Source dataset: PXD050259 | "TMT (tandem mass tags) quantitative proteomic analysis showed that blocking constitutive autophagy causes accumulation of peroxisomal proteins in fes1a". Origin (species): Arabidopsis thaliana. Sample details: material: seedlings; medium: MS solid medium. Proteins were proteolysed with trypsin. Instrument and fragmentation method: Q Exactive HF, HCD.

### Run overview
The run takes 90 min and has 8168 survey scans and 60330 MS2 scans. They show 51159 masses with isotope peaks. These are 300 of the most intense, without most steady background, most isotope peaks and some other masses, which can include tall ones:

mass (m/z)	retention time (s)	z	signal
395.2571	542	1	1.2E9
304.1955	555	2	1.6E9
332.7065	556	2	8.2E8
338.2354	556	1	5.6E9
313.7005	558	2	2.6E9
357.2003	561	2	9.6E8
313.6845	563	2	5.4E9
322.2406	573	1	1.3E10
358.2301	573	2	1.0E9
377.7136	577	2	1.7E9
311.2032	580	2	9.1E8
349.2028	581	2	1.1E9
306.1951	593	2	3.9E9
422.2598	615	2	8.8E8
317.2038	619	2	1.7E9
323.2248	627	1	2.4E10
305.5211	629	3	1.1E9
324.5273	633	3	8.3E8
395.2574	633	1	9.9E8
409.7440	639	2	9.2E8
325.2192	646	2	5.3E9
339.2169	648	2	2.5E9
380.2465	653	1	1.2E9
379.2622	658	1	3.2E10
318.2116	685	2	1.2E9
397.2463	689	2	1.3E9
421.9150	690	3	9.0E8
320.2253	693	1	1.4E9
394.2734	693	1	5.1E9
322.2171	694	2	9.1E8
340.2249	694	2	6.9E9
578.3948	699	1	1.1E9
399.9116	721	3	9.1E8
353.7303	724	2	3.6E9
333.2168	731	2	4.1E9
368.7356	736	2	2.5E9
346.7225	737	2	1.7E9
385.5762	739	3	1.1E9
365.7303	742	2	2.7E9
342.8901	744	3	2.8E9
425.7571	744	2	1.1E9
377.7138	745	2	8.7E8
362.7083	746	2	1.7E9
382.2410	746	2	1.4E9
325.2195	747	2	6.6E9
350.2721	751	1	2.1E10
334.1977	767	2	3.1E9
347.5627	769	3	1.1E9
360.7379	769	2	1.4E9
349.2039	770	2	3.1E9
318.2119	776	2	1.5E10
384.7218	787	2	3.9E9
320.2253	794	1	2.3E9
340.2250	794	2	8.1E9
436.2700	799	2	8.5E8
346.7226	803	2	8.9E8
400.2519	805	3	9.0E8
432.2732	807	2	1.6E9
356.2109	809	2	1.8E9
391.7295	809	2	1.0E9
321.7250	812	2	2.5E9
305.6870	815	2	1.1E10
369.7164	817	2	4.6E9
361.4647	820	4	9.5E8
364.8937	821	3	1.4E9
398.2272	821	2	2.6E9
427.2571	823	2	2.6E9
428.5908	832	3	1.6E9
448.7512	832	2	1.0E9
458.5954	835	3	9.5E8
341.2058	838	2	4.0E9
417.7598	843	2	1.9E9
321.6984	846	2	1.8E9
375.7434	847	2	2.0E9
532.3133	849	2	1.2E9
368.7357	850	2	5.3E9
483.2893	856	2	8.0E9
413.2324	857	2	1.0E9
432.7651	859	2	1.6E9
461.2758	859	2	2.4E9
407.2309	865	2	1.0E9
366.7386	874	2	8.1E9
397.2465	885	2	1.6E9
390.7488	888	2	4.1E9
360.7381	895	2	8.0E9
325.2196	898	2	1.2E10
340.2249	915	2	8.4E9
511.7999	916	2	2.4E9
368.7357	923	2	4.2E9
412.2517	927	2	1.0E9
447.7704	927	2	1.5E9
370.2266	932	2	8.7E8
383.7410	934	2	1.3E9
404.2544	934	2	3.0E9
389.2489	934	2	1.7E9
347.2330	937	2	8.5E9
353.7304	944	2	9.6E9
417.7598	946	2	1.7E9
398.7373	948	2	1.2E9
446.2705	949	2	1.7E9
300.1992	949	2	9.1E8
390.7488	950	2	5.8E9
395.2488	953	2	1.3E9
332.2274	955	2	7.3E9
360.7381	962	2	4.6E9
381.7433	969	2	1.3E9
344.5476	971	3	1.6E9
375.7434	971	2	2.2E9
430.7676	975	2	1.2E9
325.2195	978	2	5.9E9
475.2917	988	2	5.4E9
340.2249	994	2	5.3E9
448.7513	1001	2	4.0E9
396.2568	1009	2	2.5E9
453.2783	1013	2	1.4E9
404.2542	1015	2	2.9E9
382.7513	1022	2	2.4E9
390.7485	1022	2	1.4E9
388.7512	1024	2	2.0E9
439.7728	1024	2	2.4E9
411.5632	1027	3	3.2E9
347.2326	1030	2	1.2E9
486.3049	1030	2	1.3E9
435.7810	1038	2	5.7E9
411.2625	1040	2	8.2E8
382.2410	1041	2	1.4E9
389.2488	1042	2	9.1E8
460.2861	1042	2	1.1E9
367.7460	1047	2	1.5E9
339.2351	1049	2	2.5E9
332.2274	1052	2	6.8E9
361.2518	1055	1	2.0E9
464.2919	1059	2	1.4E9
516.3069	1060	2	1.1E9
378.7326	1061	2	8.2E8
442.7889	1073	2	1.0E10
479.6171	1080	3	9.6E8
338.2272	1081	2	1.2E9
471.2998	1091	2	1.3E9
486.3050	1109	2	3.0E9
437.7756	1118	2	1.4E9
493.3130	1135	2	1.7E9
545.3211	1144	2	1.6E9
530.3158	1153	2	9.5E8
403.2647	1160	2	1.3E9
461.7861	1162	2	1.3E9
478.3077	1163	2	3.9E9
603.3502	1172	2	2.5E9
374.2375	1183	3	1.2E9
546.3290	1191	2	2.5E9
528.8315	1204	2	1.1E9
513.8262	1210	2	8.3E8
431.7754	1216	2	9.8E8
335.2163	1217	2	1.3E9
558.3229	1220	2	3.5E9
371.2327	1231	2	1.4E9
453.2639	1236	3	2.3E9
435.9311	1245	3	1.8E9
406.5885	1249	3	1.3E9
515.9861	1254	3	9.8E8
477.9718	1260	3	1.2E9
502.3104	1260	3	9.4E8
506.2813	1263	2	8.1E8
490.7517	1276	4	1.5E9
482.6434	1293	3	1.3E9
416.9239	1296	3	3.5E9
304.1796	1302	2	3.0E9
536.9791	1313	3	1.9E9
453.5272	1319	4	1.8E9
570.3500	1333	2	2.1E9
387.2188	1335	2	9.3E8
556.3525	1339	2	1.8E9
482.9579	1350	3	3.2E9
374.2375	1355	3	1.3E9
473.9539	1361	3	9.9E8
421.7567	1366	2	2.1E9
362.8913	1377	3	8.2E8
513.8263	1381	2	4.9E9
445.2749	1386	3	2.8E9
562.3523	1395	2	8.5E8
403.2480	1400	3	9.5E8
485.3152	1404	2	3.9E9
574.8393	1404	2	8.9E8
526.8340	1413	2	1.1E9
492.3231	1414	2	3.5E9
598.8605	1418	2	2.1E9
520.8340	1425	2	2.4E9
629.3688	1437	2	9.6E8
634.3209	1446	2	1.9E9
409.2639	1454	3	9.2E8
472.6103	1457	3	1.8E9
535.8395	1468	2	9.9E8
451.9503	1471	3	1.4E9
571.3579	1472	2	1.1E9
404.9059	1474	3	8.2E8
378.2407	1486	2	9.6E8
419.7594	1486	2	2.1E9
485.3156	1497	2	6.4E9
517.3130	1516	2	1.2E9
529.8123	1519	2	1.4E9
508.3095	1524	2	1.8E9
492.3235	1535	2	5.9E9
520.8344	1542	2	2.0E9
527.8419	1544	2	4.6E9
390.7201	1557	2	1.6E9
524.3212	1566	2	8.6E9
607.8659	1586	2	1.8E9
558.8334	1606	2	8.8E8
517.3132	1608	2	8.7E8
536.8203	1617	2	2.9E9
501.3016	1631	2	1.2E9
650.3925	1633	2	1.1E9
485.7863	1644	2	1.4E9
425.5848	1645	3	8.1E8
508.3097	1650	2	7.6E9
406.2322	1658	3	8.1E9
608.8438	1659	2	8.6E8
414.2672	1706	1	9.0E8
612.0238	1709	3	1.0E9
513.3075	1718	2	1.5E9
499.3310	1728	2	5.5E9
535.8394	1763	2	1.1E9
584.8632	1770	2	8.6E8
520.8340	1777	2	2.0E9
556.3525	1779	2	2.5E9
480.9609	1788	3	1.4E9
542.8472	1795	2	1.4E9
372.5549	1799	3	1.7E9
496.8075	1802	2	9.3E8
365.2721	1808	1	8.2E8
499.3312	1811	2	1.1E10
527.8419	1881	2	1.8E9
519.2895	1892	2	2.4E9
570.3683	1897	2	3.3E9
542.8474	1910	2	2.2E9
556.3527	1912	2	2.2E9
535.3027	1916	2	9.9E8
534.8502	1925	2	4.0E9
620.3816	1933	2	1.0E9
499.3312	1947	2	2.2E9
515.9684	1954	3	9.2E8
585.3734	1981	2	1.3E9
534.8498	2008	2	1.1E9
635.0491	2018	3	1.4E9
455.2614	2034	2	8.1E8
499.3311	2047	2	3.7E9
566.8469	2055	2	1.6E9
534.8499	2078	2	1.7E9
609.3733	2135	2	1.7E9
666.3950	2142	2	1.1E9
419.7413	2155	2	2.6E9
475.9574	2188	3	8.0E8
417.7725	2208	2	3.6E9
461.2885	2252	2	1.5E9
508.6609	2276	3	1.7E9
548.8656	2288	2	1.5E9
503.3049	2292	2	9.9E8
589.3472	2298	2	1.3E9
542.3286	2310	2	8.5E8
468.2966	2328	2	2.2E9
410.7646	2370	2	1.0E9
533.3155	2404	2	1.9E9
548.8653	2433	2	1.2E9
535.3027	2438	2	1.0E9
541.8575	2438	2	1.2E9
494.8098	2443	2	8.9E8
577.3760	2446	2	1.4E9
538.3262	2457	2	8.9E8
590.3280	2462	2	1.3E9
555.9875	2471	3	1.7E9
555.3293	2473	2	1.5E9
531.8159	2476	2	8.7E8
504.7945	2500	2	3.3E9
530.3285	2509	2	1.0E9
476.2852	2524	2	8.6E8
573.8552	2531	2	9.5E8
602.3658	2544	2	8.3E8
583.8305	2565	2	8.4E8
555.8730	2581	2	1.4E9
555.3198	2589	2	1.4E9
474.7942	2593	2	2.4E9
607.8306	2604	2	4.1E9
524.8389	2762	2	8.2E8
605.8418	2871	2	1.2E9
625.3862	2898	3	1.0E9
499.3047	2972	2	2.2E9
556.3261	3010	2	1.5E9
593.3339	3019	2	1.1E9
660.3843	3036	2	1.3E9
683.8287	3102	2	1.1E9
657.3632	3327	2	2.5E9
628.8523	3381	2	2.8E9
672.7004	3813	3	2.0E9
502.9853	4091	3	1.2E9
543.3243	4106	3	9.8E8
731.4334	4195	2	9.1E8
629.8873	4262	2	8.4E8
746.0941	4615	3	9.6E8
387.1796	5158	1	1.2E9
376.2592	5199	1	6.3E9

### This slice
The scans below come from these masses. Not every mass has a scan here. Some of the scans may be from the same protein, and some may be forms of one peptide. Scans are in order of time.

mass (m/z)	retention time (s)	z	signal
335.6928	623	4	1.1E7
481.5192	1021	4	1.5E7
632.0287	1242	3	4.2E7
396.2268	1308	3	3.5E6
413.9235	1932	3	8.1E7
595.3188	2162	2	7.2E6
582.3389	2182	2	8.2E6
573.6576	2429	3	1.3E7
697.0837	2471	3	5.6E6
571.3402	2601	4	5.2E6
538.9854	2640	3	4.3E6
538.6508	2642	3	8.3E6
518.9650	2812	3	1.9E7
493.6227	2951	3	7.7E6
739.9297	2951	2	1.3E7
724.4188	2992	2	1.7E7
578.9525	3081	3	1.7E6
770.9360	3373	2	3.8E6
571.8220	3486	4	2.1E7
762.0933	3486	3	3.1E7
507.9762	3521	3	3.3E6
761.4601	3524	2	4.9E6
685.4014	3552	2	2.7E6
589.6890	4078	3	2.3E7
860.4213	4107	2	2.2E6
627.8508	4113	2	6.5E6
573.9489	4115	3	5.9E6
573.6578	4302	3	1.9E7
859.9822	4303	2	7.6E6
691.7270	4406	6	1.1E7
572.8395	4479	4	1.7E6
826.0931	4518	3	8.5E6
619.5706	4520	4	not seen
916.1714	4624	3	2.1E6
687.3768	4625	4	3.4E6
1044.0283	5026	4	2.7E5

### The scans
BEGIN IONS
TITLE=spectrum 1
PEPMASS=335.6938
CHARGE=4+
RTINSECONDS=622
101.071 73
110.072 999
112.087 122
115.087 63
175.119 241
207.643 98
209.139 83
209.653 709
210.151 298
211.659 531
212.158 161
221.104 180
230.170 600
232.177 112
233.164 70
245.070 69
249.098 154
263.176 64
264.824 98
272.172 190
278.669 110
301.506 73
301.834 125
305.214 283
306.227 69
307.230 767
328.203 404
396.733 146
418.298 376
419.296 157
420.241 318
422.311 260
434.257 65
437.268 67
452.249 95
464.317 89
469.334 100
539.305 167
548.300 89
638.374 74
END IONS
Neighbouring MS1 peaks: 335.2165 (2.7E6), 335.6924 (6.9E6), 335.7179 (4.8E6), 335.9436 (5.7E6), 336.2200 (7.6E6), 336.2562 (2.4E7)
Identified fragments: y1 +R = 175.119; y2 +P = 272.172; y4++ +QR = 278.669; y5++ +V = 328.203; y6++ +H = 396.733; y6+++ = 264.824; b1 +[TMTpro]-D = 420.241; b2 +Q = 548.300; y4-NH3 = 539.305; y5-NH3 = 638.374; y7-NH3++ = 452.249; Q immonium = 101.071; H immonium = 110.072; R-NH3 immonium = 112.087; cleaved tag = 305.214
Potential peptides:
* [TMTpro]-DQHVQRPR: 99%
From: DEAD-box ATP-dependent RNA helicase 37 (RH37, Q84W89)

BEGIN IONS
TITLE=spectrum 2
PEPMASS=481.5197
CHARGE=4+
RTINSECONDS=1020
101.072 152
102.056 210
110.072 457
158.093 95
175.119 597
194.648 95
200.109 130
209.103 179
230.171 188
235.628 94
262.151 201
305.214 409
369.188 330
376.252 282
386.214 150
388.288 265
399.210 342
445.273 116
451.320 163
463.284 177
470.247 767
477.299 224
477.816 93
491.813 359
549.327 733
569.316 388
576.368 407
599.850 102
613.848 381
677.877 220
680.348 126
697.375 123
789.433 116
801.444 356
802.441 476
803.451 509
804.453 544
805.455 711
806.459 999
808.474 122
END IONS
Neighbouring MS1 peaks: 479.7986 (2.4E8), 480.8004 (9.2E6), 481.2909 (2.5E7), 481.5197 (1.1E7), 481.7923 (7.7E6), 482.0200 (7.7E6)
Identified fragments: y1 +R = 175.119; y2 +S = 262.151; y3 +H = 399.210; y3++ = 200.109; y4 +A = 470.247; y4++ = 235.628; y5 +V = 569.316; y6 +Q = 697.375; b1 +[TMTpro]-A = 376.252; b2 +S = 463.284; b4++ +SK[TMTpro] = 491.813; b5++ +D = 549.327; b6++ +E = 613.848; b7++ +Q = 677.877; y1-NH3 = 158.093; y6-NH3 = 680.348; b2-H2O = 445.273; int. AH = 209.103; Q immonium = 101.072; E immonium = 102.056; H immonium = 110.072; cleaved tag = 305.214
Potential peptides:
* [TMTpro]-ASSK[TMTpro]DEQVAHSR: 99%
From: Proteasome activator subunit 4 (PA200, F4JC97)

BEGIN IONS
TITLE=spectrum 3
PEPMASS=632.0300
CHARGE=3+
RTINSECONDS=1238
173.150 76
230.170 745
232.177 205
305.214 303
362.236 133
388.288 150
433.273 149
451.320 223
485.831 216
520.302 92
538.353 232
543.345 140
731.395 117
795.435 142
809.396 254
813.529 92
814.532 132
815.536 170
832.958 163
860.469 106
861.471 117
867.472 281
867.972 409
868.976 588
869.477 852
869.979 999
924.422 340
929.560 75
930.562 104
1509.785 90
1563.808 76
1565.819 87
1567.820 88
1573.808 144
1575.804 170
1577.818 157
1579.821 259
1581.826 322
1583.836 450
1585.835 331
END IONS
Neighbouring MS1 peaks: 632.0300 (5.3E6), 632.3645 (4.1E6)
Identified fragments: y1 +K[TMTpro] = 451.320; y2 +S = 538.353; y3++ +K[TMTpro] = 485.831; y4++ +D = 543.345; b1 +[TMTpro]-G = 362.236; b2 +A = 433.273; b3 +S = 520.302; b6 +SSD = 809.396; b7 +D = 924.422; cleaved tag = 305.214
Potential peptides:
* [TMTpro]-GASSSDDK[TMTpro]SK[TMTpro]: 99%
From: Mitochondrial import receptor subunit TOM7-1 (TOM7-1, Q9ASY8)

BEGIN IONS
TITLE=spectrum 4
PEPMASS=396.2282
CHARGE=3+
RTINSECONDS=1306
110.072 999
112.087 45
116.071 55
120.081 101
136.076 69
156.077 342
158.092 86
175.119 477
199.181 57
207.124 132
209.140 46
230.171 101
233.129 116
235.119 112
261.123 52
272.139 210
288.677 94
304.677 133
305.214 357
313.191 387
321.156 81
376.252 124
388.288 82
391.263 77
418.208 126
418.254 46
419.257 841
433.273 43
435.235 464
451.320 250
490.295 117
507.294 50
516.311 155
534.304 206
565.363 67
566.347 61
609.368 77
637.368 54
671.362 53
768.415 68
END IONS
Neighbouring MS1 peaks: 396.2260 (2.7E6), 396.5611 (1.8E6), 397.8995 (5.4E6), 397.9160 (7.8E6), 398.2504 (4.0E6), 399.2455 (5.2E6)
Identified fragments: y1 +R = 175.119; y3 +PY = 435.235; y4 +V = 534.304; y5 +H = 671.362; y6 +P = 768.415; b1 +[TMTpro]-N = 419.257; b2 +P = 516.311; y1-NH3 = 158.092; y2-NH3 = 321.156; y3-NH3 = 418.208; a1 = 391.263; int. PH-CO = 207.124; int. PY-CO = 233.129; int. PH = 235.119; int. PY = 261.123; H immonium = 110.072; R-NH3 immonium = 112.087; Y immonium = 136.076; cleaved tag = 305.214
Potential peptides:
* [TMTpro]-NPHVPYR: 99%
From: Kinesin-like protein KIN-14J (KIN14J, B3H6Z8) (or a close relative)

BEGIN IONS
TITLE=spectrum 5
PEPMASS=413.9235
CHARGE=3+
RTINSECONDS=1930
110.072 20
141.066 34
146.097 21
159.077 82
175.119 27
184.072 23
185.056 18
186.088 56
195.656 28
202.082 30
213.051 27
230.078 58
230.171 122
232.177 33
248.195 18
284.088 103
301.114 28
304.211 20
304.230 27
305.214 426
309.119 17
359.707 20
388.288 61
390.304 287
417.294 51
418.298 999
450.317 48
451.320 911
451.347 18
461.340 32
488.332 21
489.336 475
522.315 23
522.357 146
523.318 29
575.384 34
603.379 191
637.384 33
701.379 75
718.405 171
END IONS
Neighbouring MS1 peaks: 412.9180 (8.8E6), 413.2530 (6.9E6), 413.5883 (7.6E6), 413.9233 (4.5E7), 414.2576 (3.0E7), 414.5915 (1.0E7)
Identified fragments: y1 +K[TMTpro] = 451.320; y2 +A = 522.357; b5 = 718.405; y3-H2O = 575.384; cleaved tag = 305.214
Potential peptides:
* [TMTpro]-GVADAAK[TMTpro]: 25%
From: Kinesin-like protein KIN-14J (KIN14J, B3H6Z8), if the peptide is right

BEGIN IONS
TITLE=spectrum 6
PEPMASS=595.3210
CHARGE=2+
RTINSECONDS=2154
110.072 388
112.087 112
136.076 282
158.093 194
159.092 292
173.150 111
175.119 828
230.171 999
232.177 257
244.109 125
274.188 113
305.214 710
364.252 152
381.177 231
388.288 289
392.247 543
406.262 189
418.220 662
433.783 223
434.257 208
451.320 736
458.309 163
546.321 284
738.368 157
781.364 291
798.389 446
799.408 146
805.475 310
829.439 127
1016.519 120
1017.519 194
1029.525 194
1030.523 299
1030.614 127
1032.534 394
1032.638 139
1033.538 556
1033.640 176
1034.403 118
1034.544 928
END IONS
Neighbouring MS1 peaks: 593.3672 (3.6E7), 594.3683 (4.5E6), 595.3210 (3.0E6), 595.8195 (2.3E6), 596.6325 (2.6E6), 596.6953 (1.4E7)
Identified fragments: y1 +R = 175.119; y3 +GW = 418.220; y7 = 798.389; b1 +[TMTpro]-S = 392.247; b3 +PG = 546.321; b6 +PEG = 829.439; y1-NH3 = 158.093; y7-NH3 = 781.364; a1 = 364.252; int. PGPE = 381.177; R-NH3 immonium = 112.087; W immonium = 159.092; cleaved tag = 305.214
Potential peptides:
* [TMTpro]-SPGPEGWR: 80%
From: Proteasome activator subunit 4 (PA200, F4JC97), if the peptide is right

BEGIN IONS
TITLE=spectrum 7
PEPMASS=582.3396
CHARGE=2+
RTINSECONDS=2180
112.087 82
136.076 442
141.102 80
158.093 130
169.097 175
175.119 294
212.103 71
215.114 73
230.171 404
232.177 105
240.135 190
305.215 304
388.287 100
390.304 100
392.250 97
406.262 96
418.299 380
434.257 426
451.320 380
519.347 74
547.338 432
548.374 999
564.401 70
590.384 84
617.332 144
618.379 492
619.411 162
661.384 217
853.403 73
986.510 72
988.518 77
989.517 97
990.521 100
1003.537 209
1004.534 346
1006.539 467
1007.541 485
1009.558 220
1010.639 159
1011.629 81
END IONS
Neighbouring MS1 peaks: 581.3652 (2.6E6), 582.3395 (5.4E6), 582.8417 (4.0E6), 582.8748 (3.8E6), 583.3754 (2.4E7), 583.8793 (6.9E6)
Identified fragments: y1 +R = 175.119; y6 = 617.332; b1 +[TMTpro]-L = 418.299; b2 +E = 547.338; b3 +N = 661.384; y1-NH3 = 158.093; y2-NH3 = 215.114; a1 = 390.304; a2 = 519.347; R-NH3 immonium = 112.087; cleaved tag = 305.215
Potential peptides:
* [TMTpro]-LENVTAGR: 98%
From: non-specific serine/threonine protein kinase (AT9943_LOCUS19735, A0A7G2FA97)

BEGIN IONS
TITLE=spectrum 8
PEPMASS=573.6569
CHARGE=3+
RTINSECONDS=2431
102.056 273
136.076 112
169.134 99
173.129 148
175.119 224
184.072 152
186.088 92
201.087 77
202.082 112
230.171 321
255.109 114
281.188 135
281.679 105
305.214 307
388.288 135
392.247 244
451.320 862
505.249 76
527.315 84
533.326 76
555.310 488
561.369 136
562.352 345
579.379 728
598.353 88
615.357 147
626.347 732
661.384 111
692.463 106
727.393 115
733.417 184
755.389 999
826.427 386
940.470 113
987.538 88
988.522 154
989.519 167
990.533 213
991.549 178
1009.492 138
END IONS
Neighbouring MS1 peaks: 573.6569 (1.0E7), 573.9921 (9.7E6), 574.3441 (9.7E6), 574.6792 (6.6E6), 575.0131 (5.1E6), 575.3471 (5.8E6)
Identified fragments: y1 +K[TMTpro] = 451.320; y2 +Q = 579.379; y3 +I = 692.463; b1 +[TMTpro]-S = 392.247; b2 +Y = 555.310; b3 +A = 626.347; b4 +E = 755.389; b5 +A = 826.427; b6 +N = 940.470; y2-H2O = 561.369; y2-NH3 = 562.352; y2-NH3++ = 281.679; b7-H2O = 1009.492; a2 = 527.315; a3 = 598.353; a4 = 727.393; int. NS-H2O = 184.072; int. AN = 186.088; int. AE = 201.087; int. NS = 202.082; E immonium = 102.056; Y immonium = 136.076; cleaved tag = 305.214
Potential peptides:
* [TMTpro]-SYAEANSIQK[TMTpro]: 99%
From: Proteasome activator subunit 4 (PA200, F4JC97)

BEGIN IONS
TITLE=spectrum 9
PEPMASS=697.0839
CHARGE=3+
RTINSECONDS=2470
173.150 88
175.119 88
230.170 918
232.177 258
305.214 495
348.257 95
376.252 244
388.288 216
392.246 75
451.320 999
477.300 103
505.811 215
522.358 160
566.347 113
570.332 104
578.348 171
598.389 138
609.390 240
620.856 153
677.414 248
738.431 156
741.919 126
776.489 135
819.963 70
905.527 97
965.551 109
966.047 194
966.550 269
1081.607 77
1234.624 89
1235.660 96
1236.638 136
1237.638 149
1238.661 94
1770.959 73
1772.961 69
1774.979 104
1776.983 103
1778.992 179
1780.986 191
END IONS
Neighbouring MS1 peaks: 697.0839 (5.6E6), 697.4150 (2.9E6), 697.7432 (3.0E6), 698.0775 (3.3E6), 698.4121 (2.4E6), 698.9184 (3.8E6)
Identified fragments: y1 +K[TMTpro] = 451.320; y2 +D = 566.347; b1 +[TMTpro]-A = 376.252; b2 +T = 477.300; b3 +T = 578.348; b4 +V = 677.414; b5 +V = 776.489; b6 +E = 905.527; b10++ = 819.963; a1 = 348.257; cleaved tag = 305.214
Potential peptides:
* [TMTpro]-ATTVVEEGK[TMTpro]DK[TMTpro]: 99%
From: ABC transporter G family member 34 (ABCG34, Q7PC87)

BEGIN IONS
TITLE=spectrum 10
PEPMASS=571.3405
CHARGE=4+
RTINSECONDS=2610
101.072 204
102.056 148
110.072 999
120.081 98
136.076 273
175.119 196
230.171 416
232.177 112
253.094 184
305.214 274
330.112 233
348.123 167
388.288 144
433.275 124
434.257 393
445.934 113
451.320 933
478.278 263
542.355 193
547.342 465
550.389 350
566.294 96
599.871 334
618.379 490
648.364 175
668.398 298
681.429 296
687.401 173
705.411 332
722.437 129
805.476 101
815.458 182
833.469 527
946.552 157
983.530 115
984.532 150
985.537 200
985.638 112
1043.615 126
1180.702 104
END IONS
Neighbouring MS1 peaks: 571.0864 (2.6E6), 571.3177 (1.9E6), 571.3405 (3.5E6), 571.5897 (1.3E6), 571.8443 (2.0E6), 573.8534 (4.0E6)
Identified fragments: y1 +K[TMTpro] = 451.320; y4++ +EAK[TMTpro] = 542.355; y5++ +D = 599.871; y6++ +H = 668.398; y6+++ = 445.934; b1 +[TMTpro]-E = 434.257; b2 +L = 547.342; b3 +A = 618.379; b4 +S = 705.411; b5 +Q = 833.469; b6 +I = 946.552; b4-H2O = 687.401; b5-H2O = 815.458; a5 = 805.476; int. HD = 253.094; Q immonium = 101.072; E immonium = 102.056; H immonium = 110.072; cleaved tag = 305.214
Potential peptides:
* [TMTpro]-ELASQIHDEAK[TMTpro]K[TMTpro] isolated at M+1: 99%
From: DEAD-box ATP-dependent RNA helicase 37 (RH37, Q84W89)

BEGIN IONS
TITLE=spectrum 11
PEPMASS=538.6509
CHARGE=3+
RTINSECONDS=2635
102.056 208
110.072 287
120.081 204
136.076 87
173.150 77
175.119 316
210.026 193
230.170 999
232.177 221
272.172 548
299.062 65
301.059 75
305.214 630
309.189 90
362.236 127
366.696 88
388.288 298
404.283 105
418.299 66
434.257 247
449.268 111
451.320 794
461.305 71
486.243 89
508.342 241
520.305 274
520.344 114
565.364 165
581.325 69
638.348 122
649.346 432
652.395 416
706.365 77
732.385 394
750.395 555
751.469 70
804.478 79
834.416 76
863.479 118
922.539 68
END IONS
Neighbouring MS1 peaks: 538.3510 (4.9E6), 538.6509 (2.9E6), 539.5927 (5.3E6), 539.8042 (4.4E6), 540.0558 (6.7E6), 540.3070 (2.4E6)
Identified fragments: y1 +K[TMTpro] = 451.320; y2 +N = 565.364; y3 +S = 652.395; y4 +V = 751.469; b1 +[TMTpro]-G = 362.236; b2 +S = 449.268; b3 +A = 520.305; b4 +E = 649.346; b5 +T = 750.395; b6 +L = 863.479; b5-H2O = 732.385; E immonium = 102.056; cleaved tag = 305.214
Potential peptides:
* [TMTpro]-GSAETLVSNK[TMTpro]: 99%
From: Proteasome activator subunit 4 (PA200, F4JC97)

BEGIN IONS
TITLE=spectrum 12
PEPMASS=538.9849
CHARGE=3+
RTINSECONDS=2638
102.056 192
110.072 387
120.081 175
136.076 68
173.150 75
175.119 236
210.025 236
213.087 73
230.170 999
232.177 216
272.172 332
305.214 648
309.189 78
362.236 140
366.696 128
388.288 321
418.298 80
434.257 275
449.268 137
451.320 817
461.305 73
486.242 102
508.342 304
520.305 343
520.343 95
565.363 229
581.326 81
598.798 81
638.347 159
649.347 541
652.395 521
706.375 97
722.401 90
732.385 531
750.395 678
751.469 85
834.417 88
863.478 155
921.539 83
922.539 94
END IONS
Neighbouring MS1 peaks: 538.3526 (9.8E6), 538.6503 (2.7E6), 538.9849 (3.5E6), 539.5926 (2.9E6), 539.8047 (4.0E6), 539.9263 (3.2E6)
Identified fragments: y1 +K[TMTpro] = 451.320; y2 +N = 565.363; y3 +S = 652.395; y4 +V = 751.469; b1 +[TMTpro]-G = 362.236; b2 +S = 449.268; b3 +A = 520.305; b4 +E = 649.347; b5 +T = 750.395; b6 +L = 863.478; b5-H2O = 732.385; a5 = 722.401; E immonium = 102.056; cleaved tag = 305.214
Potential peptides:
* [TMTpro]-GSAETLVSNK[TMTpro] isolated at M+1: 99%
From: Proteasome activator subunit 4 (PA200, F4JC97)

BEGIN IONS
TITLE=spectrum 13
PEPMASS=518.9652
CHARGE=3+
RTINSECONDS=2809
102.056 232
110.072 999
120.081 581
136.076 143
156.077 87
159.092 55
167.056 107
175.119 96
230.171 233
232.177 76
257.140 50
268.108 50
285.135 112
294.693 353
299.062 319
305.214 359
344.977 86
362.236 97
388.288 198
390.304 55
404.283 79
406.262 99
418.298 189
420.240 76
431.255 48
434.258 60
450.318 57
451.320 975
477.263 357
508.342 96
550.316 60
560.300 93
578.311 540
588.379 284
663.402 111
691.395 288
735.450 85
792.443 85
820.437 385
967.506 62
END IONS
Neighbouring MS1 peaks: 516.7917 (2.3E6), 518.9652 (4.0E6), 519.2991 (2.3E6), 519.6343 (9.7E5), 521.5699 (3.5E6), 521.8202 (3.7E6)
Identified fragments: y1 +K[TMTpro] = 451.320; y2 +H = 588.379; y2++ = 294.693; y3 +F = 735.450; b1 +[TMTpro]-G = 362.236; b2 +D = 477.263; b3 +T = 578.311; b4 +L = 691.395; b5 +E = 820.437; b6 +F = 967.506; b3-H2O = 560.300; a3 = 550.316; a4 = 663.402; a5 = 792.443; int. FH-CO = 257.140; int. FH = 285.135; E immonium = 102.056; H immonium = 110.072; F immonium = 120.081; cleaved tag = 305.214
Potential peptides:
* [TMTpro]-GDTLEFHK[TMTpro]: 99%
From: non-specific serine/threonine protein kinase (AT9943_LOCUS19735, A0A7G2FA97) (or a close relative)

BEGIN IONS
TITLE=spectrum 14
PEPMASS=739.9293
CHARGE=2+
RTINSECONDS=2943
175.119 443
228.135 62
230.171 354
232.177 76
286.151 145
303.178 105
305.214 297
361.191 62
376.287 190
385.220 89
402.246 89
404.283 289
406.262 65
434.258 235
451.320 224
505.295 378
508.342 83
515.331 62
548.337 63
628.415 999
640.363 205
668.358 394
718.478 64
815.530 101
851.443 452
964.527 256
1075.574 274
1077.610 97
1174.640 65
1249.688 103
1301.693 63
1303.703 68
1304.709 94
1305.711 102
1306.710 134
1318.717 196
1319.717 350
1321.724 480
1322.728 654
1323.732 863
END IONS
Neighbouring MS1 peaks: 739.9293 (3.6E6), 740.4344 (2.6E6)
Identified fragments: y1 +R = 175.119; y2 +Q = 303.178; y3 +V = 402.246; y4 +I = 515.331; y5 +L = 628.415; y10 = 1075.574; b1 +[TMTpro]-V = 404.283; b3 +GS = 548.337; b6 +STD = 851.443; b7 +L = 964.527; b8 +I = 1077.610; y2-NH3 = 286.151; y3-NH3 = 385.220; a1 = 376.287; cleaved tag = 305.214
Potential peptides:
* [TMTpro]-VGSSTDLIVQR: 99%
From: DEAD-box ATP-dependent RNA helicase 37 (RH37, Q84W89) (or a close relative)

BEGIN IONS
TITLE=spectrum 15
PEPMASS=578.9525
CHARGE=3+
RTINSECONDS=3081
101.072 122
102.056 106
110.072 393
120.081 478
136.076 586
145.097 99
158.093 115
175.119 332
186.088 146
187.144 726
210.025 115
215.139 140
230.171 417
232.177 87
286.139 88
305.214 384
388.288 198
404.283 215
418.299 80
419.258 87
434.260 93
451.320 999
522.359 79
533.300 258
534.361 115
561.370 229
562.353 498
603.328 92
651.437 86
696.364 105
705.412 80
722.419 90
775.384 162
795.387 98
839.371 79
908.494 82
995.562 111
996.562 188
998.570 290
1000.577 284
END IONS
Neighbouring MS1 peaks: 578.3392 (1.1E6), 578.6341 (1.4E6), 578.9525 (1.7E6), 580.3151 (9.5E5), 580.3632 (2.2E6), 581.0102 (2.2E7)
Identified fragments: y1 +R = 175.119; y7 = 839.371; b1 +[TMTpro]-N = 419.258; b3 +GG = 533.300; b4 +Y = 696.364; y1-NH3 = 158.093; y5-CH4SO = 603.328; F immonium = 120.081; Y immonium = 136.076; cleaved tag = 305.214
Potential peptides:
* [TMTpro]-NGGYTVGDFM[Oxidation]TPR: 90%
From: CBS domain-containing protein CBSX2, chloroplastic (CBSX2, Q9C5D0)

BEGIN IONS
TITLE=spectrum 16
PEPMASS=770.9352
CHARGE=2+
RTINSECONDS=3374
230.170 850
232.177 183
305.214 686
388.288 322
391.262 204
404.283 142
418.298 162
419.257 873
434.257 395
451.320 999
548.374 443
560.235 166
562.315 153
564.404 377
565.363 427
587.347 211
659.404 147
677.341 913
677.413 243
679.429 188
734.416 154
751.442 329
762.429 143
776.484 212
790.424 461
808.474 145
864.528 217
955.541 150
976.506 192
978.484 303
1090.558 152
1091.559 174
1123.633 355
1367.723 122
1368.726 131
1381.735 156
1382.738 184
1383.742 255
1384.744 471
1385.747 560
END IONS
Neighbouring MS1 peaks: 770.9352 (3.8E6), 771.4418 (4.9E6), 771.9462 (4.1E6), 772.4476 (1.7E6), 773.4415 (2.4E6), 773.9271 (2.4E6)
Identified fragments: y1 +K[TMTpro] = 451.320; y2 +N = 565.363; y3 +W = 751.442; y4 +L = 864.528; b1 +[TMTpro]-E = 434.257; b2 +Q = 562.315; b3 +D = 677.341; b4 +L = 790.424; b5 +W = 976.506; b6 +N = 1090.558; y3-NH3 = 734.416; a4 = 762.429; cleaved tag = 305.214; b6 M+1 = 1091.559
Potential peptides:
* [TMTpro]-EQDLWNK[TMTpro]: 99%
From: Glutathione S-transferase U25 (GSTU25, Q9SHH7)

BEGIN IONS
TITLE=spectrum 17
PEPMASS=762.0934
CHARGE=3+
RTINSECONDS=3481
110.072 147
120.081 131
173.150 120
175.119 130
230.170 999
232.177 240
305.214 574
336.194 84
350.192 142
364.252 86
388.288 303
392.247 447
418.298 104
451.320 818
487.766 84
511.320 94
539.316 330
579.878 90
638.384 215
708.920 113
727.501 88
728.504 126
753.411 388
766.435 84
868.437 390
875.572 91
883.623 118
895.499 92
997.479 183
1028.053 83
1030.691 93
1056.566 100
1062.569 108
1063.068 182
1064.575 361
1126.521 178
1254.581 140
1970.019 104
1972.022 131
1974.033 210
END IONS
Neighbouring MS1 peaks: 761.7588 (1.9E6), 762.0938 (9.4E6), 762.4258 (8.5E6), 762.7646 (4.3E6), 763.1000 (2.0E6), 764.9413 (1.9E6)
Identified fragments: y1 +K[TMTpro] = 451.320; y2 +K[TMTpro] = 883.623; y3 +F = 1030.691; y4++ +Q = 579.878; y6++ +EE = 708.920; y7++ +D = 766.435; b1 +[TMTpro]-S = 392.247; b2 +F = 539.316; b3 +V = 638.384; b4 +D = 753.411; b5 +D = 868.437; b6 +E = 997.479; b7 +E = 1126.521; b8 +Q = 1254.581; a1 = 364.252; a2 = 511.320; F immonium = 120.081; cleaved tag = 305.214
Potential peptides:
* [TMTpro]-SFVDDEEQFK[TMTpro]K[TMTpro]: 99%
From: hypothetical protein (At2g44310, A0A178VQV6)

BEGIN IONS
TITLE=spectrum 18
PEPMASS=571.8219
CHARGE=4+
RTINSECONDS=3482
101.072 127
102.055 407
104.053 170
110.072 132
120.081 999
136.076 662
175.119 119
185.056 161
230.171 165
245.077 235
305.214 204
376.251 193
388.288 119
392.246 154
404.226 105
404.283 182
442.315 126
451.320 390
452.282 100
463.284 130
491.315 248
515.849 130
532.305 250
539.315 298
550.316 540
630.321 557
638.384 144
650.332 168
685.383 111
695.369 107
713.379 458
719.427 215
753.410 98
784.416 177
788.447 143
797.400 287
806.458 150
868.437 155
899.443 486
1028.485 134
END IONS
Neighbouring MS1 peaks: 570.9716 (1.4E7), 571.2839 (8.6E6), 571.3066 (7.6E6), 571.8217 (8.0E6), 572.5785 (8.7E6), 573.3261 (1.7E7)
Same neutral mass as scan 17, in a different charge state and at about the same time. Recurring here: that scan's b1, b2, b3, b4, b5 and y1.
Identified fragments: y1 +K[TMTpro] = 451.320; y2++ +K[TMTpro] = 442.315; y3++ +F = 515.849; b1 +[TMTpro]-S = 392.246; b2 +F = 539.315; b3 +V = 638.384; b4 +D = 753.410; b5 +D = 868.437; Q immonium = 101.072; E immonium = 102.055; F immonium = 120.081; cleaved tag = 305.214
Potential peptides:
* [TMTpro]-SFVDDEEQFK[TMTpro]K[TMTpro]: 99%
From: hypothetical protein (At2g44310, A0A178VQV6)

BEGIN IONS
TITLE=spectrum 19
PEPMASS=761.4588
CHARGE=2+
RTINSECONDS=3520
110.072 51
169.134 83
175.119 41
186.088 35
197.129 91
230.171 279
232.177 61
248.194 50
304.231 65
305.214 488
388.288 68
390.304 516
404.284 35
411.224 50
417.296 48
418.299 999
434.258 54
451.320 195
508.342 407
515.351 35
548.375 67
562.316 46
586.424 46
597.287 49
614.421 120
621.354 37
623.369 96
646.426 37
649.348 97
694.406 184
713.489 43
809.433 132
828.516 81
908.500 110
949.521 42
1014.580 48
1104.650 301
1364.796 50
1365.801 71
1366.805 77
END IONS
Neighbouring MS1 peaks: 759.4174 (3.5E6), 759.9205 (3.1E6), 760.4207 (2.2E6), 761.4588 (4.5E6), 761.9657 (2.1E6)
Identified fragments: y1 +K[TMTpro] = 451.320; y2 +G = 508.342; y3 +D = 623.369; y4 +A = 694.406; y5 +D = 809.433; y6 +V = 908.500; b1 +[TMTpro]-L = 418.299; b2 +P = 515.351; b3 +V = 614.421; b4 +V = 713.489; b5 +D = 828.516; b7 +AD = 1014.580; a1 = 390.304; a3 = 586.424; int. PV-CO = 169.134; int. PV = 197.129; int. PVVD = 411.224; int. PVVDAD = 597.287; cleaved tag = 305.214
Potential peptides:
* [TMTpro]-LPVVDADGK[TMTpro]: 99%
From: CBS domain-containing protein CBSX2, chloroplastic (CBSX2, Q9C5D0)

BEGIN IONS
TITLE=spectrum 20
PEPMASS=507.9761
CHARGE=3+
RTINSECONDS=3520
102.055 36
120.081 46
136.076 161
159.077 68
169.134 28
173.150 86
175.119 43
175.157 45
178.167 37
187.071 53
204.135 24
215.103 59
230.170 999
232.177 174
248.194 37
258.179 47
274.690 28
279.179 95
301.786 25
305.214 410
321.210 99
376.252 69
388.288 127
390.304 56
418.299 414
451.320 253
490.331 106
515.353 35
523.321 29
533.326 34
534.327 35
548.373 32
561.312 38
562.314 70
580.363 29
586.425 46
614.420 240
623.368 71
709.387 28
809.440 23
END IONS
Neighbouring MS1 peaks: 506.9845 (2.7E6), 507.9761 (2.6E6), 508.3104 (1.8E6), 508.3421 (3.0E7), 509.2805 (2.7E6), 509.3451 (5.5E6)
Same neutral mass as scan 19, in a different charge state and at about the same time. Recurring here: that scan's b1, b2, b3, y1, y3 and y5.
Identified fragments: y1 +K[TMTpro] = 451.320; y3 +DG = 623.368; y5 +DA = 809.440; b1 +[TMTpro]-L = 418.299; b2 +P = 515.353; b3 +V = 614.420; y2-H2O = 490.331; a1 = 390.304; a3 = 586.425; cleaved tag = 305.214
Potential peptides:
* [TMTpro]-LPVVDADGK[TMTpro]: 99%
From: CBS domain-containing protein CBSX2, chloroplastic (CBSX2, Q9C5D0)

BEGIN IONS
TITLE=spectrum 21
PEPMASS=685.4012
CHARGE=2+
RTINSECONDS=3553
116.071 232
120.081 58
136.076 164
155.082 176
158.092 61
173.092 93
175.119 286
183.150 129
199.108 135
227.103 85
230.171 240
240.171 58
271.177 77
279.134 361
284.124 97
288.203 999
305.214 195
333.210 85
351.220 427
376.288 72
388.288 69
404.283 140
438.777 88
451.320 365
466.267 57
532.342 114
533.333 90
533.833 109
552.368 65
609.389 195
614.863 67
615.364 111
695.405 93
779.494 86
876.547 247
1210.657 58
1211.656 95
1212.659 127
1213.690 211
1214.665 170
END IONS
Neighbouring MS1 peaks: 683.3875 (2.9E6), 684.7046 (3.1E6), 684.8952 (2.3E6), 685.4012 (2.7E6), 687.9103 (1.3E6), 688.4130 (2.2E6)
Identified fragments: y1 +R = 175.119; y2 +L = 288.203; b2 +[TMTpro]-LN = 532.342; b3 +Y = 695.405; y1-NH3 = 158.092; y2-NH3 = 271.177; Y immonium = 136.076; cleaved tag = 305.214
Potential peptides:
* [TMTpro]-LNYSGIELR isolated at M+1: 50%
* [TMTpro]-VQYISADLR isolated at M+1: 10%

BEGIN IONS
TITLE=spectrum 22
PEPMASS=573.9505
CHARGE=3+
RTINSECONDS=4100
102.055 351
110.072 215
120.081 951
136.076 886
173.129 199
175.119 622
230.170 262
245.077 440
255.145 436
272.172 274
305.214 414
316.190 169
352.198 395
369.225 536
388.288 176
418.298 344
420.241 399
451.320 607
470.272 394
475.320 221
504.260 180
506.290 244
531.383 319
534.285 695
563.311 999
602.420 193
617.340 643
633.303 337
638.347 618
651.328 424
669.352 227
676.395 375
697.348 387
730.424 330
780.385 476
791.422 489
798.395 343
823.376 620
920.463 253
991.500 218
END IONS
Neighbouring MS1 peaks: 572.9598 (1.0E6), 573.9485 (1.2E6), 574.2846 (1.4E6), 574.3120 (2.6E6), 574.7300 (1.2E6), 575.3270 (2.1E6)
Identified fragments: y1 +R = 175.119; y2 +P = 272.172; y4 +MT = 504.260; y5 +F = 651.328; y7 +GD = 823.376; b1 +[TMTpro]-N[Deamidated] = 420.241; b3 +GG = 534.285; b4 +Y = 697.348; b5 +T = 798.395; y2-NH3 = 255.145; b5-H2O = 780.385; a3 = 506.290; a4 = 669.352; F immonium = 120.081; Y immonium = 136.076; cleaved tag = 305.214
Potential peptides:
* [TMTpro]-N[Deamidated]GGYTVGDFMTPR: 99%
From: CBS domain-containing protein CBSX2, chloroplastic (CBSX2, Q9C5D0)

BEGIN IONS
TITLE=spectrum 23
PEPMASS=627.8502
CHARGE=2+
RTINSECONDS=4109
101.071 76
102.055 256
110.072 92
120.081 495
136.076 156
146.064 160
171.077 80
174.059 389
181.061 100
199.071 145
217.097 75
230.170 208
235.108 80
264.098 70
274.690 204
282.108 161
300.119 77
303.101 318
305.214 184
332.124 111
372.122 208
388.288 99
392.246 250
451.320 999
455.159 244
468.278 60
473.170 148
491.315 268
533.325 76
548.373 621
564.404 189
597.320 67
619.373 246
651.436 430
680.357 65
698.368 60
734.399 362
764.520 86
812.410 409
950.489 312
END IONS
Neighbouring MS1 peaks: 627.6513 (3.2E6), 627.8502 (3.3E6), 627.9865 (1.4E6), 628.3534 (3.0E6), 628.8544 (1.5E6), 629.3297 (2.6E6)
Identified fragments: y1 +K[TMTpro] = 451.320; y2 +L = 564.404; y3 +S = 651.436; y4 +I = 764.520; b1 +[Acetyl]-M = 174.059; b2 +E = 303.101; b3-H2O = 372.122; b4-H2O = 473.170; a1 = 146.064; E immonium = 102.055; cleaved tag = 305.214
Potential peptides:
* [Acetyl]-MESTISLK[TMTpro]: 99%
From: Mitochondrial import receptor subunit TOM7-1 (TOM7-1, Q9ASY8)

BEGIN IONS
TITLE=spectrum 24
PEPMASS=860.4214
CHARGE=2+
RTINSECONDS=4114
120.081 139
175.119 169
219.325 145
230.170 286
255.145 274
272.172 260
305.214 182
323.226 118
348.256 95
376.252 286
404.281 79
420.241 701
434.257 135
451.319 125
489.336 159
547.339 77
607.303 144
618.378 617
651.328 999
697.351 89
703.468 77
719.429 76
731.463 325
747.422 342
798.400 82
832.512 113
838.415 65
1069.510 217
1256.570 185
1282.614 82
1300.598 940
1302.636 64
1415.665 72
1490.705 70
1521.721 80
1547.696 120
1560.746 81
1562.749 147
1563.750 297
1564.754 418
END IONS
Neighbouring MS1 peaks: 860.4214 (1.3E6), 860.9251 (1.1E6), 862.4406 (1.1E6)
The same neutral mass as scan 22, in a different charge state and at about the same time. Shared peaks include scan 22's b1, b4, b5, y1, y2 and y5.
Identified fragments: y1 +R = 175.119; y2 +P = 272.172; y5 +FMT = 651.328; y12 = 1300.598; b1 +[TMTpro]-N[Deamidated] = 420.241; b4 +GGY = 697.351; b5 +T = 798.400; b8 +VGD = 1069.510; y2-NH3 = 255.145; F immonium = 120.081; cleaved tag = 305.214
Potential peptides:
* [TMTpro]-N[Deamidated]GGYTVGDFMTPR: 99%
From: CBS domain-containing protein CBSX2, chloroplastic (CBSX2, Q9C5D0)

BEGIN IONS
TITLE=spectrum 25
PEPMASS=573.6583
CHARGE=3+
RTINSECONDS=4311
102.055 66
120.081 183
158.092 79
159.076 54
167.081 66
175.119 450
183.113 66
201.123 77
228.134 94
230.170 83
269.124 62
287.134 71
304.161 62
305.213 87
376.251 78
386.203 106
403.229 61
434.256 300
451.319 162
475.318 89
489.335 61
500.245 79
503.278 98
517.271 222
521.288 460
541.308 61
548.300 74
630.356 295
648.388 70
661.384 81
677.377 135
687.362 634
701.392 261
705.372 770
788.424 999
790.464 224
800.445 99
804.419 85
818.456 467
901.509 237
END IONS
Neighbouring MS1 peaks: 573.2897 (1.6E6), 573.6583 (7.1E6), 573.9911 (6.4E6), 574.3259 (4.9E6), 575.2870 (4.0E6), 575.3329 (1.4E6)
Identified fragments: y1 +R = 175.119; y2 +E = 304.161; y3 +V = 403.229; y4 +N = 517.271; y5 +L = 630.356; y6 +A = 701.392; y7 +S = 788.424; y8 +I = 901.509; b1 +[TMTpro]-E = 434.256; b2 +S = 521.288; b4 +PS = 705.372; b5 +L = 818.456; y1-NH3 = 158.092; y2-NH3 = 287.134; y3-NH3 = 386.203; y4-NH3 = 500.245; b2-H2O = 503.278; b4-H2O = 687.362; b5-H2O = 800.445; a4 = 677.377; a5 = 790.464; int. SA = 159.076; int. SL-H2O = 183.113; int. SL = 201.123; int. LN = 228.134; E immonium = 102.055; cleaved tag = 305.213
Potential peptides:
* [TMTpro]-ESPSLISALNVER: 99%
From: non-specific serine/threonine protein kinase (AT9943_LOCUS19735, A0A7G2FA97)

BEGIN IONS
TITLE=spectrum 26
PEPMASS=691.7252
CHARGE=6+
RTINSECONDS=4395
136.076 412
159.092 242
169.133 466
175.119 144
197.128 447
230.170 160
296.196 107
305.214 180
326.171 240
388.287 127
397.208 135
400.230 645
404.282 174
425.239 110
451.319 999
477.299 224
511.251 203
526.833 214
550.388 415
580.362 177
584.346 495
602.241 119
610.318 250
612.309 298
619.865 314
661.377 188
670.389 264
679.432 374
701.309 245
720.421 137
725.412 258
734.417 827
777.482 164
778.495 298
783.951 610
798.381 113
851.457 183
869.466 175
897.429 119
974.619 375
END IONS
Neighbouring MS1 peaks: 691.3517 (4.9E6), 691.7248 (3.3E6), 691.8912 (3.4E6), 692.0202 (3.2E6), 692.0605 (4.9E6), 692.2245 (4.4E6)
Identified fragments: y1 +K[TMTpro] = 451.319; y2 +V = 550.388; y3 +E = 679.432; y4 +V = 778.495; y6 +PV = 974.619; b3++ +[TMTpro]-SK[TMTpro]E = 477.299; b4++ +V = 526.833; b5++ +D = 584.346; b6++ +A = 619.865; b7++ +T = 670.389; b8++ +Q = 734.417; b9++ +V = 783.951; b7-H2O++ = 661.377; b8-H2O++ = 725.412; int. VP-CO = 169.133; int. VP = 197.128; int. VPV = 296.196; int. PVE = 326.171; int. PVEA = 397.208; int. VPVE = 425.239; int. PVEAN = 511.251; int. PDSTSN = 602.241; int. PVEANV = 610.318; cleaved tag = 305.214
Potential peptides:
* [TMTpro]-SK[TMTpro]EVDATQVPVEANVVPVPDSTSNVPVVEVK[TMTpro]: 90%
From: Protein TIC 62, chloroplastic (TIC62, Q8H0U5)

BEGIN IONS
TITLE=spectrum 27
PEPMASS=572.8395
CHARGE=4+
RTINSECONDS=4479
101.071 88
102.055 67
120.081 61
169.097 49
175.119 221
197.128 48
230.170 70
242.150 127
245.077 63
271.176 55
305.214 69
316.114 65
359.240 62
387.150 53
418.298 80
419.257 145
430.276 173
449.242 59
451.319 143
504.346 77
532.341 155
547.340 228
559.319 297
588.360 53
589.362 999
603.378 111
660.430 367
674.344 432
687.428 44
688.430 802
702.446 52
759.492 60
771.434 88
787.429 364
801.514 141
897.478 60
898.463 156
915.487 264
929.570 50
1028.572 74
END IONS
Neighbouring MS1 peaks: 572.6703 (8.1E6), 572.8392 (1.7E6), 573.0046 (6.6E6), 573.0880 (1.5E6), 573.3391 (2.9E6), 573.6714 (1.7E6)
Identified fragments: y1 +K[TMTpro] = 451.319; b1 +[TMTpro]-L = 418.298; b2 +E = 547.340; b3 +I = 660.430; b4 +V = 759.492; E immonium = 102.055; cleaved tag = 305.214
Potential peptides:
* [TMTpro]-LEIVEC[Carbamidomethyl]DLEK[TMTpro]K[TMTpro]: 90%
From: Protein TIC 62, chloroplastic (TIC62, Q8H0U5)
Probable co-eluting peptide: [TMTpro]-GGIGVIQIDEAALR (3+, m/z 572.67): y1 = 175.119; y3 = 359.240; b2 = 419.257; y4 = 430.276; b3 = 532.341; y5 = 559.319; b4 = 589.362; y6 = 674.344; b5 = 688.430; y7 = 787.429; b6 = 801.514; y8 = 915.487; b7 = 929.570; y9 = 1028.572

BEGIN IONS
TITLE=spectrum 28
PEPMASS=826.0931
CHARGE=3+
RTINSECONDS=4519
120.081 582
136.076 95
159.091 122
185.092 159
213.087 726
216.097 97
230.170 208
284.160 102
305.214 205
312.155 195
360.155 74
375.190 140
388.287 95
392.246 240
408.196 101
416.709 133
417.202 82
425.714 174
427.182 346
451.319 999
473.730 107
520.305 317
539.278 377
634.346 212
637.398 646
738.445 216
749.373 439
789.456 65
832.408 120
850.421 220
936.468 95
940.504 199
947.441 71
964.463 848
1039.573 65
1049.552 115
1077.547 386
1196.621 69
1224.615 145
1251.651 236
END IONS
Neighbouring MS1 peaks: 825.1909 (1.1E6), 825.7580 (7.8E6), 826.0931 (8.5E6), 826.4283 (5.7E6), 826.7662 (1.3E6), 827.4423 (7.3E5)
Identified fragments: y1 +K[TMTpro] = 451.319; y2 +W = 637.398; y3 +T = 738.445; y5 +DS = 940.504; y6 +V = 1039.573; y8 +PD = 1251.651; b1 +[TMTpro]-S = 392.246; b2 +Q = 520.305; b3 +N = 634.346; b4 +D = 749.373; b5 +T = 850.421; b6 +N = 964.463; b7 +L = 1077.547; b8 +F = 1224.615; b5-H2O = 832.408; b6-NH3 = 947.441; a6 = 936.468; a7 = 1049.552; a8 = 1196.621; int. PD-CO = 185.092; int. PD = 213.087; int. TN = 216.097; int. PDV = 312.155; int. FPD = 360.155; int. PDVD = 427.182; F immonium = 120.081; W immonium = 159.091; cleaved tag = 305.214
Potential peptides:
* [TMTpro]-SQNDTNLFPDVDSTWK[TMTpro] isolated at M+1: 99%
From: CBS domain-containing protein CBSX2, chloroplastic (CBSX2, Q9C5D0)

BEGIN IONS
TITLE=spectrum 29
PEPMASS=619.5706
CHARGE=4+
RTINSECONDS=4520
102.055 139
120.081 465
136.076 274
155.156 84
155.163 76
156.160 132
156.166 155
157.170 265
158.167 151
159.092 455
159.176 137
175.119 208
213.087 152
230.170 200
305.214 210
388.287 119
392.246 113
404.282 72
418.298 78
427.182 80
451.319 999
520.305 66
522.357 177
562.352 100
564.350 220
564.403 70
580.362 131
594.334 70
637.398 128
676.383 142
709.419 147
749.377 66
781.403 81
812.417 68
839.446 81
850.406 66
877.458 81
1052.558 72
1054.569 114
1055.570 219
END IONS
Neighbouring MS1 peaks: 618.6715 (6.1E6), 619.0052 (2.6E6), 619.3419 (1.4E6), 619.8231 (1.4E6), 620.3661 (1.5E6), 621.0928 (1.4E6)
Identified fragments: y1 +K[TMTpro] = 451.319; y2 +W = 637.398; b1 +[TMTpro]-S = 392.246; b2 +Q = 520.305; b4 +ND = 749.377; int. PDVD = 427.182; F immonium = 120.081; W immonium = 159.092; cleaved tag = 305.214
Potential peptides:
* [TMTpro]-SQNDTNLFPDVDSTWK[TMTpro]: 90%
From: CBS domain-containing protein CBSX2, chloroplastic (CBSX2, Q9C5D0)

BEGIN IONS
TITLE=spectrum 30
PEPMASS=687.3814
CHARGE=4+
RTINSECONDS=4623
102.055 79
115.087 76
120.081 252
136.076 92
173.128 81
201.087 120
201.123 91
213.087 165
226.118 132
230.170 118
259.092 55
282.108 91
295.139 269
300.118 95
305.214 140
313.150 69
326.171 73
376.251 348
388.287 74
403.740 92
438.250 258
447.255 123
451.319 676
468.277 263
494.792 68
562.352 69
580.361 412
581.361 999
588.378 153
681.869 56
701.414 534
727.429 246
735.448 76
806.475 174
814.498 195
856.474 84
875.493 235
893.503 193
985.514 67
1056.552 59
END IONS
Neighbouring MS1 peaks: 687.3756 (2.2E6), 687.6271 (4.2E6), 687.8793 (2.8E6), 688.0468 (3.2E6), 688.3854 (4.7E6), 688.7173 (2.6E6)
Identified fragments: y1 +K[TMTpro] = 451.319; y2 +H = 588.378; y3 +F = 735.448; y4 +A = 806.475; y9++ = 681.869; b1 +[TMTpro]-A = 376.251; b4 +PLD = 701.414; b5 +L = 814.498; int. PDS-H2O = 282.108; int. PDS = 300.118; int. PLD = 326.171; E immonium = 102.055; F immonium = 120.081; cleaved tag = 305.214
Potential peptides:
* [TMTpro]-APLDLPDSATVADLQEAFHK[TMTpro]: 90%
From: Very-long-chain enoyl-CoA reductase (ECR, Q9M2U2)
Probable co-eluting peptide: [TMTpro]-YLPQSIAEEFEK[TMTpro] (3+, m/z 688.05): y2 = 580.361; b2 = 581.361; y3 = 727.429; y4 = 856.474; b5 = 893.503; y5 = 985.514; y6 = 1056.552

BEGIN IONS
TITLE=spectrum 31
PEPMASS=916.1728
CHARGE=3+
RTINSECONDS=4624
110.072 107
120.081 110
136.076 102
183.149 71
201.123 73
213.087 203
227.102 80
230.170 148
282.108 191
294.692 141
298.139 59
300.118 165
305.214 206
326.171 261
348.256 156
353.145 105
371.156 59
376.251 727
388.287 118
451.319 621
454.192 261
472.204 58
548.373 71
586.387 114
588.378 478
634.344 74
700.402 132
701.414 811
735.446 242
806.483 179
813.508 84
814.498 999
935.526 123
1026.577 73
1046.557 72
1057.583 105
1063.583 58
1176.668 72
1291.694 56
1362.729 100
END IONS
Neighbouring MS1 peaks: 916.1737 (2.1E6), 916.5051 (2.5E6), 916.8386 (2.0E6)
Same neutral mass as scan 30, in a different charge state and at about the same time. The peaks in common include scan 30's b1, b4, b5, y1, y2, y3 and y4.
Identified fragments: y1 +K[TMTpro] = 451.319; y2 +H = 588.378; y2++ = 294.692; y3 +F = 735.446; y4 +A = 806.483; y5 +E = 935.526; y6 +Q = 1063.583; y7 +L = 1176.668; y8 +D = 1291.694; y9 +A = 1362.729; b1 +[TMTpro]-A = 376.251; b3 +PL = 586.387; b4 +D = 701.414; b5 +L = 814.498; b7 +PD = 1026.577; y6-NH3 = 1046.557; a1 = 348.256; int. TV = 201.123; int. PD = 213.087; int. PDS-H2O = 282.108; int. PDS = 300.118; int. PLD = 326.171; int. PDSA = 371.156; int. PDSAT = 472.204; H immonium = 110.072; F immonium = 120.081; cleaved tag = 305.214
Potential peptides:
* [TMTpro]-APLDLPDSATVADLQEAFHK[TMTpro]: 99%
From: Very-long-chain enoyl-CoA reductase (ECR, Q9M2U2)

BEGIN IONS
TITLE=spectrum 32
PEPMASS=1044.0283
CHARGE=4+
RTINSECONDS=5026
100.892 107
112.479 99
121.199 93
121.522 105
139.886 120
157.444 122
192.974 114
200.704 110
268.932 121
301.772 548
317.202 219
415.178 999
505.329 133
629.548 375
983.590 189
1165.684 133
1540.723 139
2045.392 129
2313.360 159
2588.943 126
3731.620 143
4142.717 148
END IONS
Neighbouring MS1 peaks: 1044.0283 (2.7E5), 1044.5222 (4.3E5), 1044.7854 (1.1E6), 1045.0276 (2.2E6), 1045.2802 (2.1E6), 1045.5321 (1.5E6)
Identified fragments: none made
Potential peptides: no confident match

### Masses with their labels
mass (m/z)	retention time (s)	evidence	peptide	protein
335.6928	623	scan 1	[TMTpro]-DQHVQRPR	RH37
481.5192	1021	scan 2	[TMTpro]-ASSK[TMTpro]DEQVAHSR	PA200
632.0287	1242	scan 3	[TMTpro]-GASSSDDK[TMTpro]SK[TMTpro]	TOM7-1
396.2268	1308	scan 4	[TMTpro]-NPHVPYR	KIN14J (or a close relative)
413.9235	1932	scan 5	[TMTpro]-GVADAAK[TMTpro] (only a guess)	KIN14J, if the peptide is right
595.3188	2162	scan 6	[TMTpro]-SPGPEGWR (uncertain)	PA200, if the peptide is right
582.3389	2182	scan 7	[TMTpro]-LENVTAGR	non-specific serine/threonine protein kinase (A0A7G2FA97)
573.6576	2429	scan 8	[TMTpro]-SYAEANSIQK[TMTpro]	PA200
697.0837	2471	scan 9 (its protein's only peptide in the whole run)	[TMTpro]-ATTVVEEGK[TMTpro]DK[TMTpro]	ABCG34 (rests on one peptide)
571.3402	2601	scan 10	[TMTpro]-ELASQIHDEAK[TMTpro]K[TMTpro] isolated at M+1	RH37
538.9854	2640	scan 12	[TMTpro]-GSAETLVSNK[TMTpro] isolated at M+1	PA200
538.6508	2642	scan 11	[TMTpro]-GSAETLVSNK[TMTpro]	PA200
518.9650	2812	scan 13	[TMTpro]-GDTLEFHK[TMTpro]	non-specific serine/threonine protein kinase (A0A7G2FA97) (or a close relative)
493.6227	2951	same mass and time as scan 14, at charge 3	[TMTpro]-VGSSTDLIVQR	RH37 (or a close relative)
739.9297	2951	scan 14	[TMTpro]-VGSSTDLIVQR	RH37 (or a close relative)
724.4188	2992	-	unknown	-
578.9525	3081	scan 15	[TMTpro]-NGGYTVGDFM[Oxidation]TPR	CBSX2
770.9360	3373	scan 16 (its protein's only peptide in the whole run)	[TMTpro]-EQDLWNK[TMTpro]	GSTU25 (rests on one peptide)
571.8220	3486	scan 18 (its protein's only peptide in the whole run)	[TMTpro]-SFVDDEEQFK[TMTpro]K[TMTpro]	hypothetical protein (A0A178VQV6) (rests on one peptide)
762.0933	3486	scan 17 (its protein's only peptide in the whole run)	[TMTpro]-SFVDDEEQFK[TMTpro]K[TMTpro]	hypothetical protein (A0A178VQV6) (rests on one peptide)
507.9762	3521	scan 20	[TMTpro]-LPVVDADGK[TMTpro]	CBSX2
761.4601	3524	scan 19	[TMTpro]-LPVVDADGK[TMTpro]	CBSX2
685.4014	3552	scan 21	[TMTpro]-LNYSGIELR isolated at M+1 (only a guess)	-
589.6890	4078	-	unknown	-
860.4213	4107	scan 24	[TMTpro]-N[Deamidated]GGYTVGDFMTPR	CBSX2
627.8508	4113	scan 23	[Acetyl]-MESTISLK[TMTpro]	TOM7-1
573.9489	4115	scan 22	[TMTpro]-N[Deamidated]GGYTVGDFMTPR	CBSX2
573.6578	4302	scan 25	[TMTpro]-ESPSLISALNVER	non-specific serine/threonine protein kinase (A0A7G2FA97)
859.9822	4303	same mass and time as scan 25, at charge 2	[TMTpro]-ESPSLISALNVER	non-specific serine/threonine protein kinase (A0A7G2FA97)
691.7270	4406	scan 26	[TMTpro]-SK[TMTpro]EVDATQVPVEANVVPVPDSTSNVPVVEVK[TMTpro]	TIC62
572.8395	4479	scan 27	[TMTpro]-LEIVEC[Carbamidomethyl]DLEK[TMTpro]K[TMTpro]	TIC62
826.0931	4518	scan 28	[TMTpro]-SQNDTNLFPDVDSTWK[TMTpro] isolated at M+1	CBSX2
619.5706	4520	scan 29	[TMTpro]-SQNDTNLFPDVDSTWK[TMTpro]	CBSX2
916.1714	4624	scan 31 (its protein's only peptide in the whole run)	[TMTpro]-APLDLPDSATVADLQEAFHK[TMTpro]	ECR (rests on one peptide)
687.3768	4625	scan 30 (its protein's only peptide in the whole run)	[TMTpro]-APLDLPDSATVADLQEAFHK[TMTpro]	ECR (rests on one peptide)
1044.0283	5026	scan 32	unknown	-

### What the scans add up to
- Scans 1, 10 and 14: 3 peptides of DEAD-box ATP-dependent RNA helicase 37 (RH37, Q84W89). These scans cover residues 224-231, 248-259 and 379-389 of its 633 residues. 1 of the peptides could also come from a close relative.
- Scans 2, 8, 11 and 12: 3 peptides of Proteasome activator subunit 4 (PA200, F4JC97). These scans cover residues 647-656, 754-765 and 1702-1711 of its 1811 residues. Scan 6 may belong here too.
- Scans 3 and 23: 2 peptides of Mitochondrial import receptor subunit TOM7-1 (TOM7-1, Q9ASY8). These scans cover residues 1-8 and 19-28 of its 75 residues.
- Scans 7, 13 and 25: 3 peptides of non-specific serine/threonine protein kinase (AT9943_LOCUS19735, A0A7G2FA97). These scans cover residues 374-381, 408-415 and 508-520 of its 654 residues. 1 of the peptides could also come from a close relative.
- Scans 15, 19, 20, 22, 24, 28 and 29: 3 peptides of CBS domain-containing protein CBSX2, chloroplastic (CBSX2, Q9C5D0). These scans cover residues 74-86, 141-156 and 205-213 of its 238 residues.
- Scans 26 and 27: 2 peptides of Protein TIC 62, chloroplastic (TIC62, Q8H0U5). These scans cover residues 143-153 and 405-435 of its 641 residues.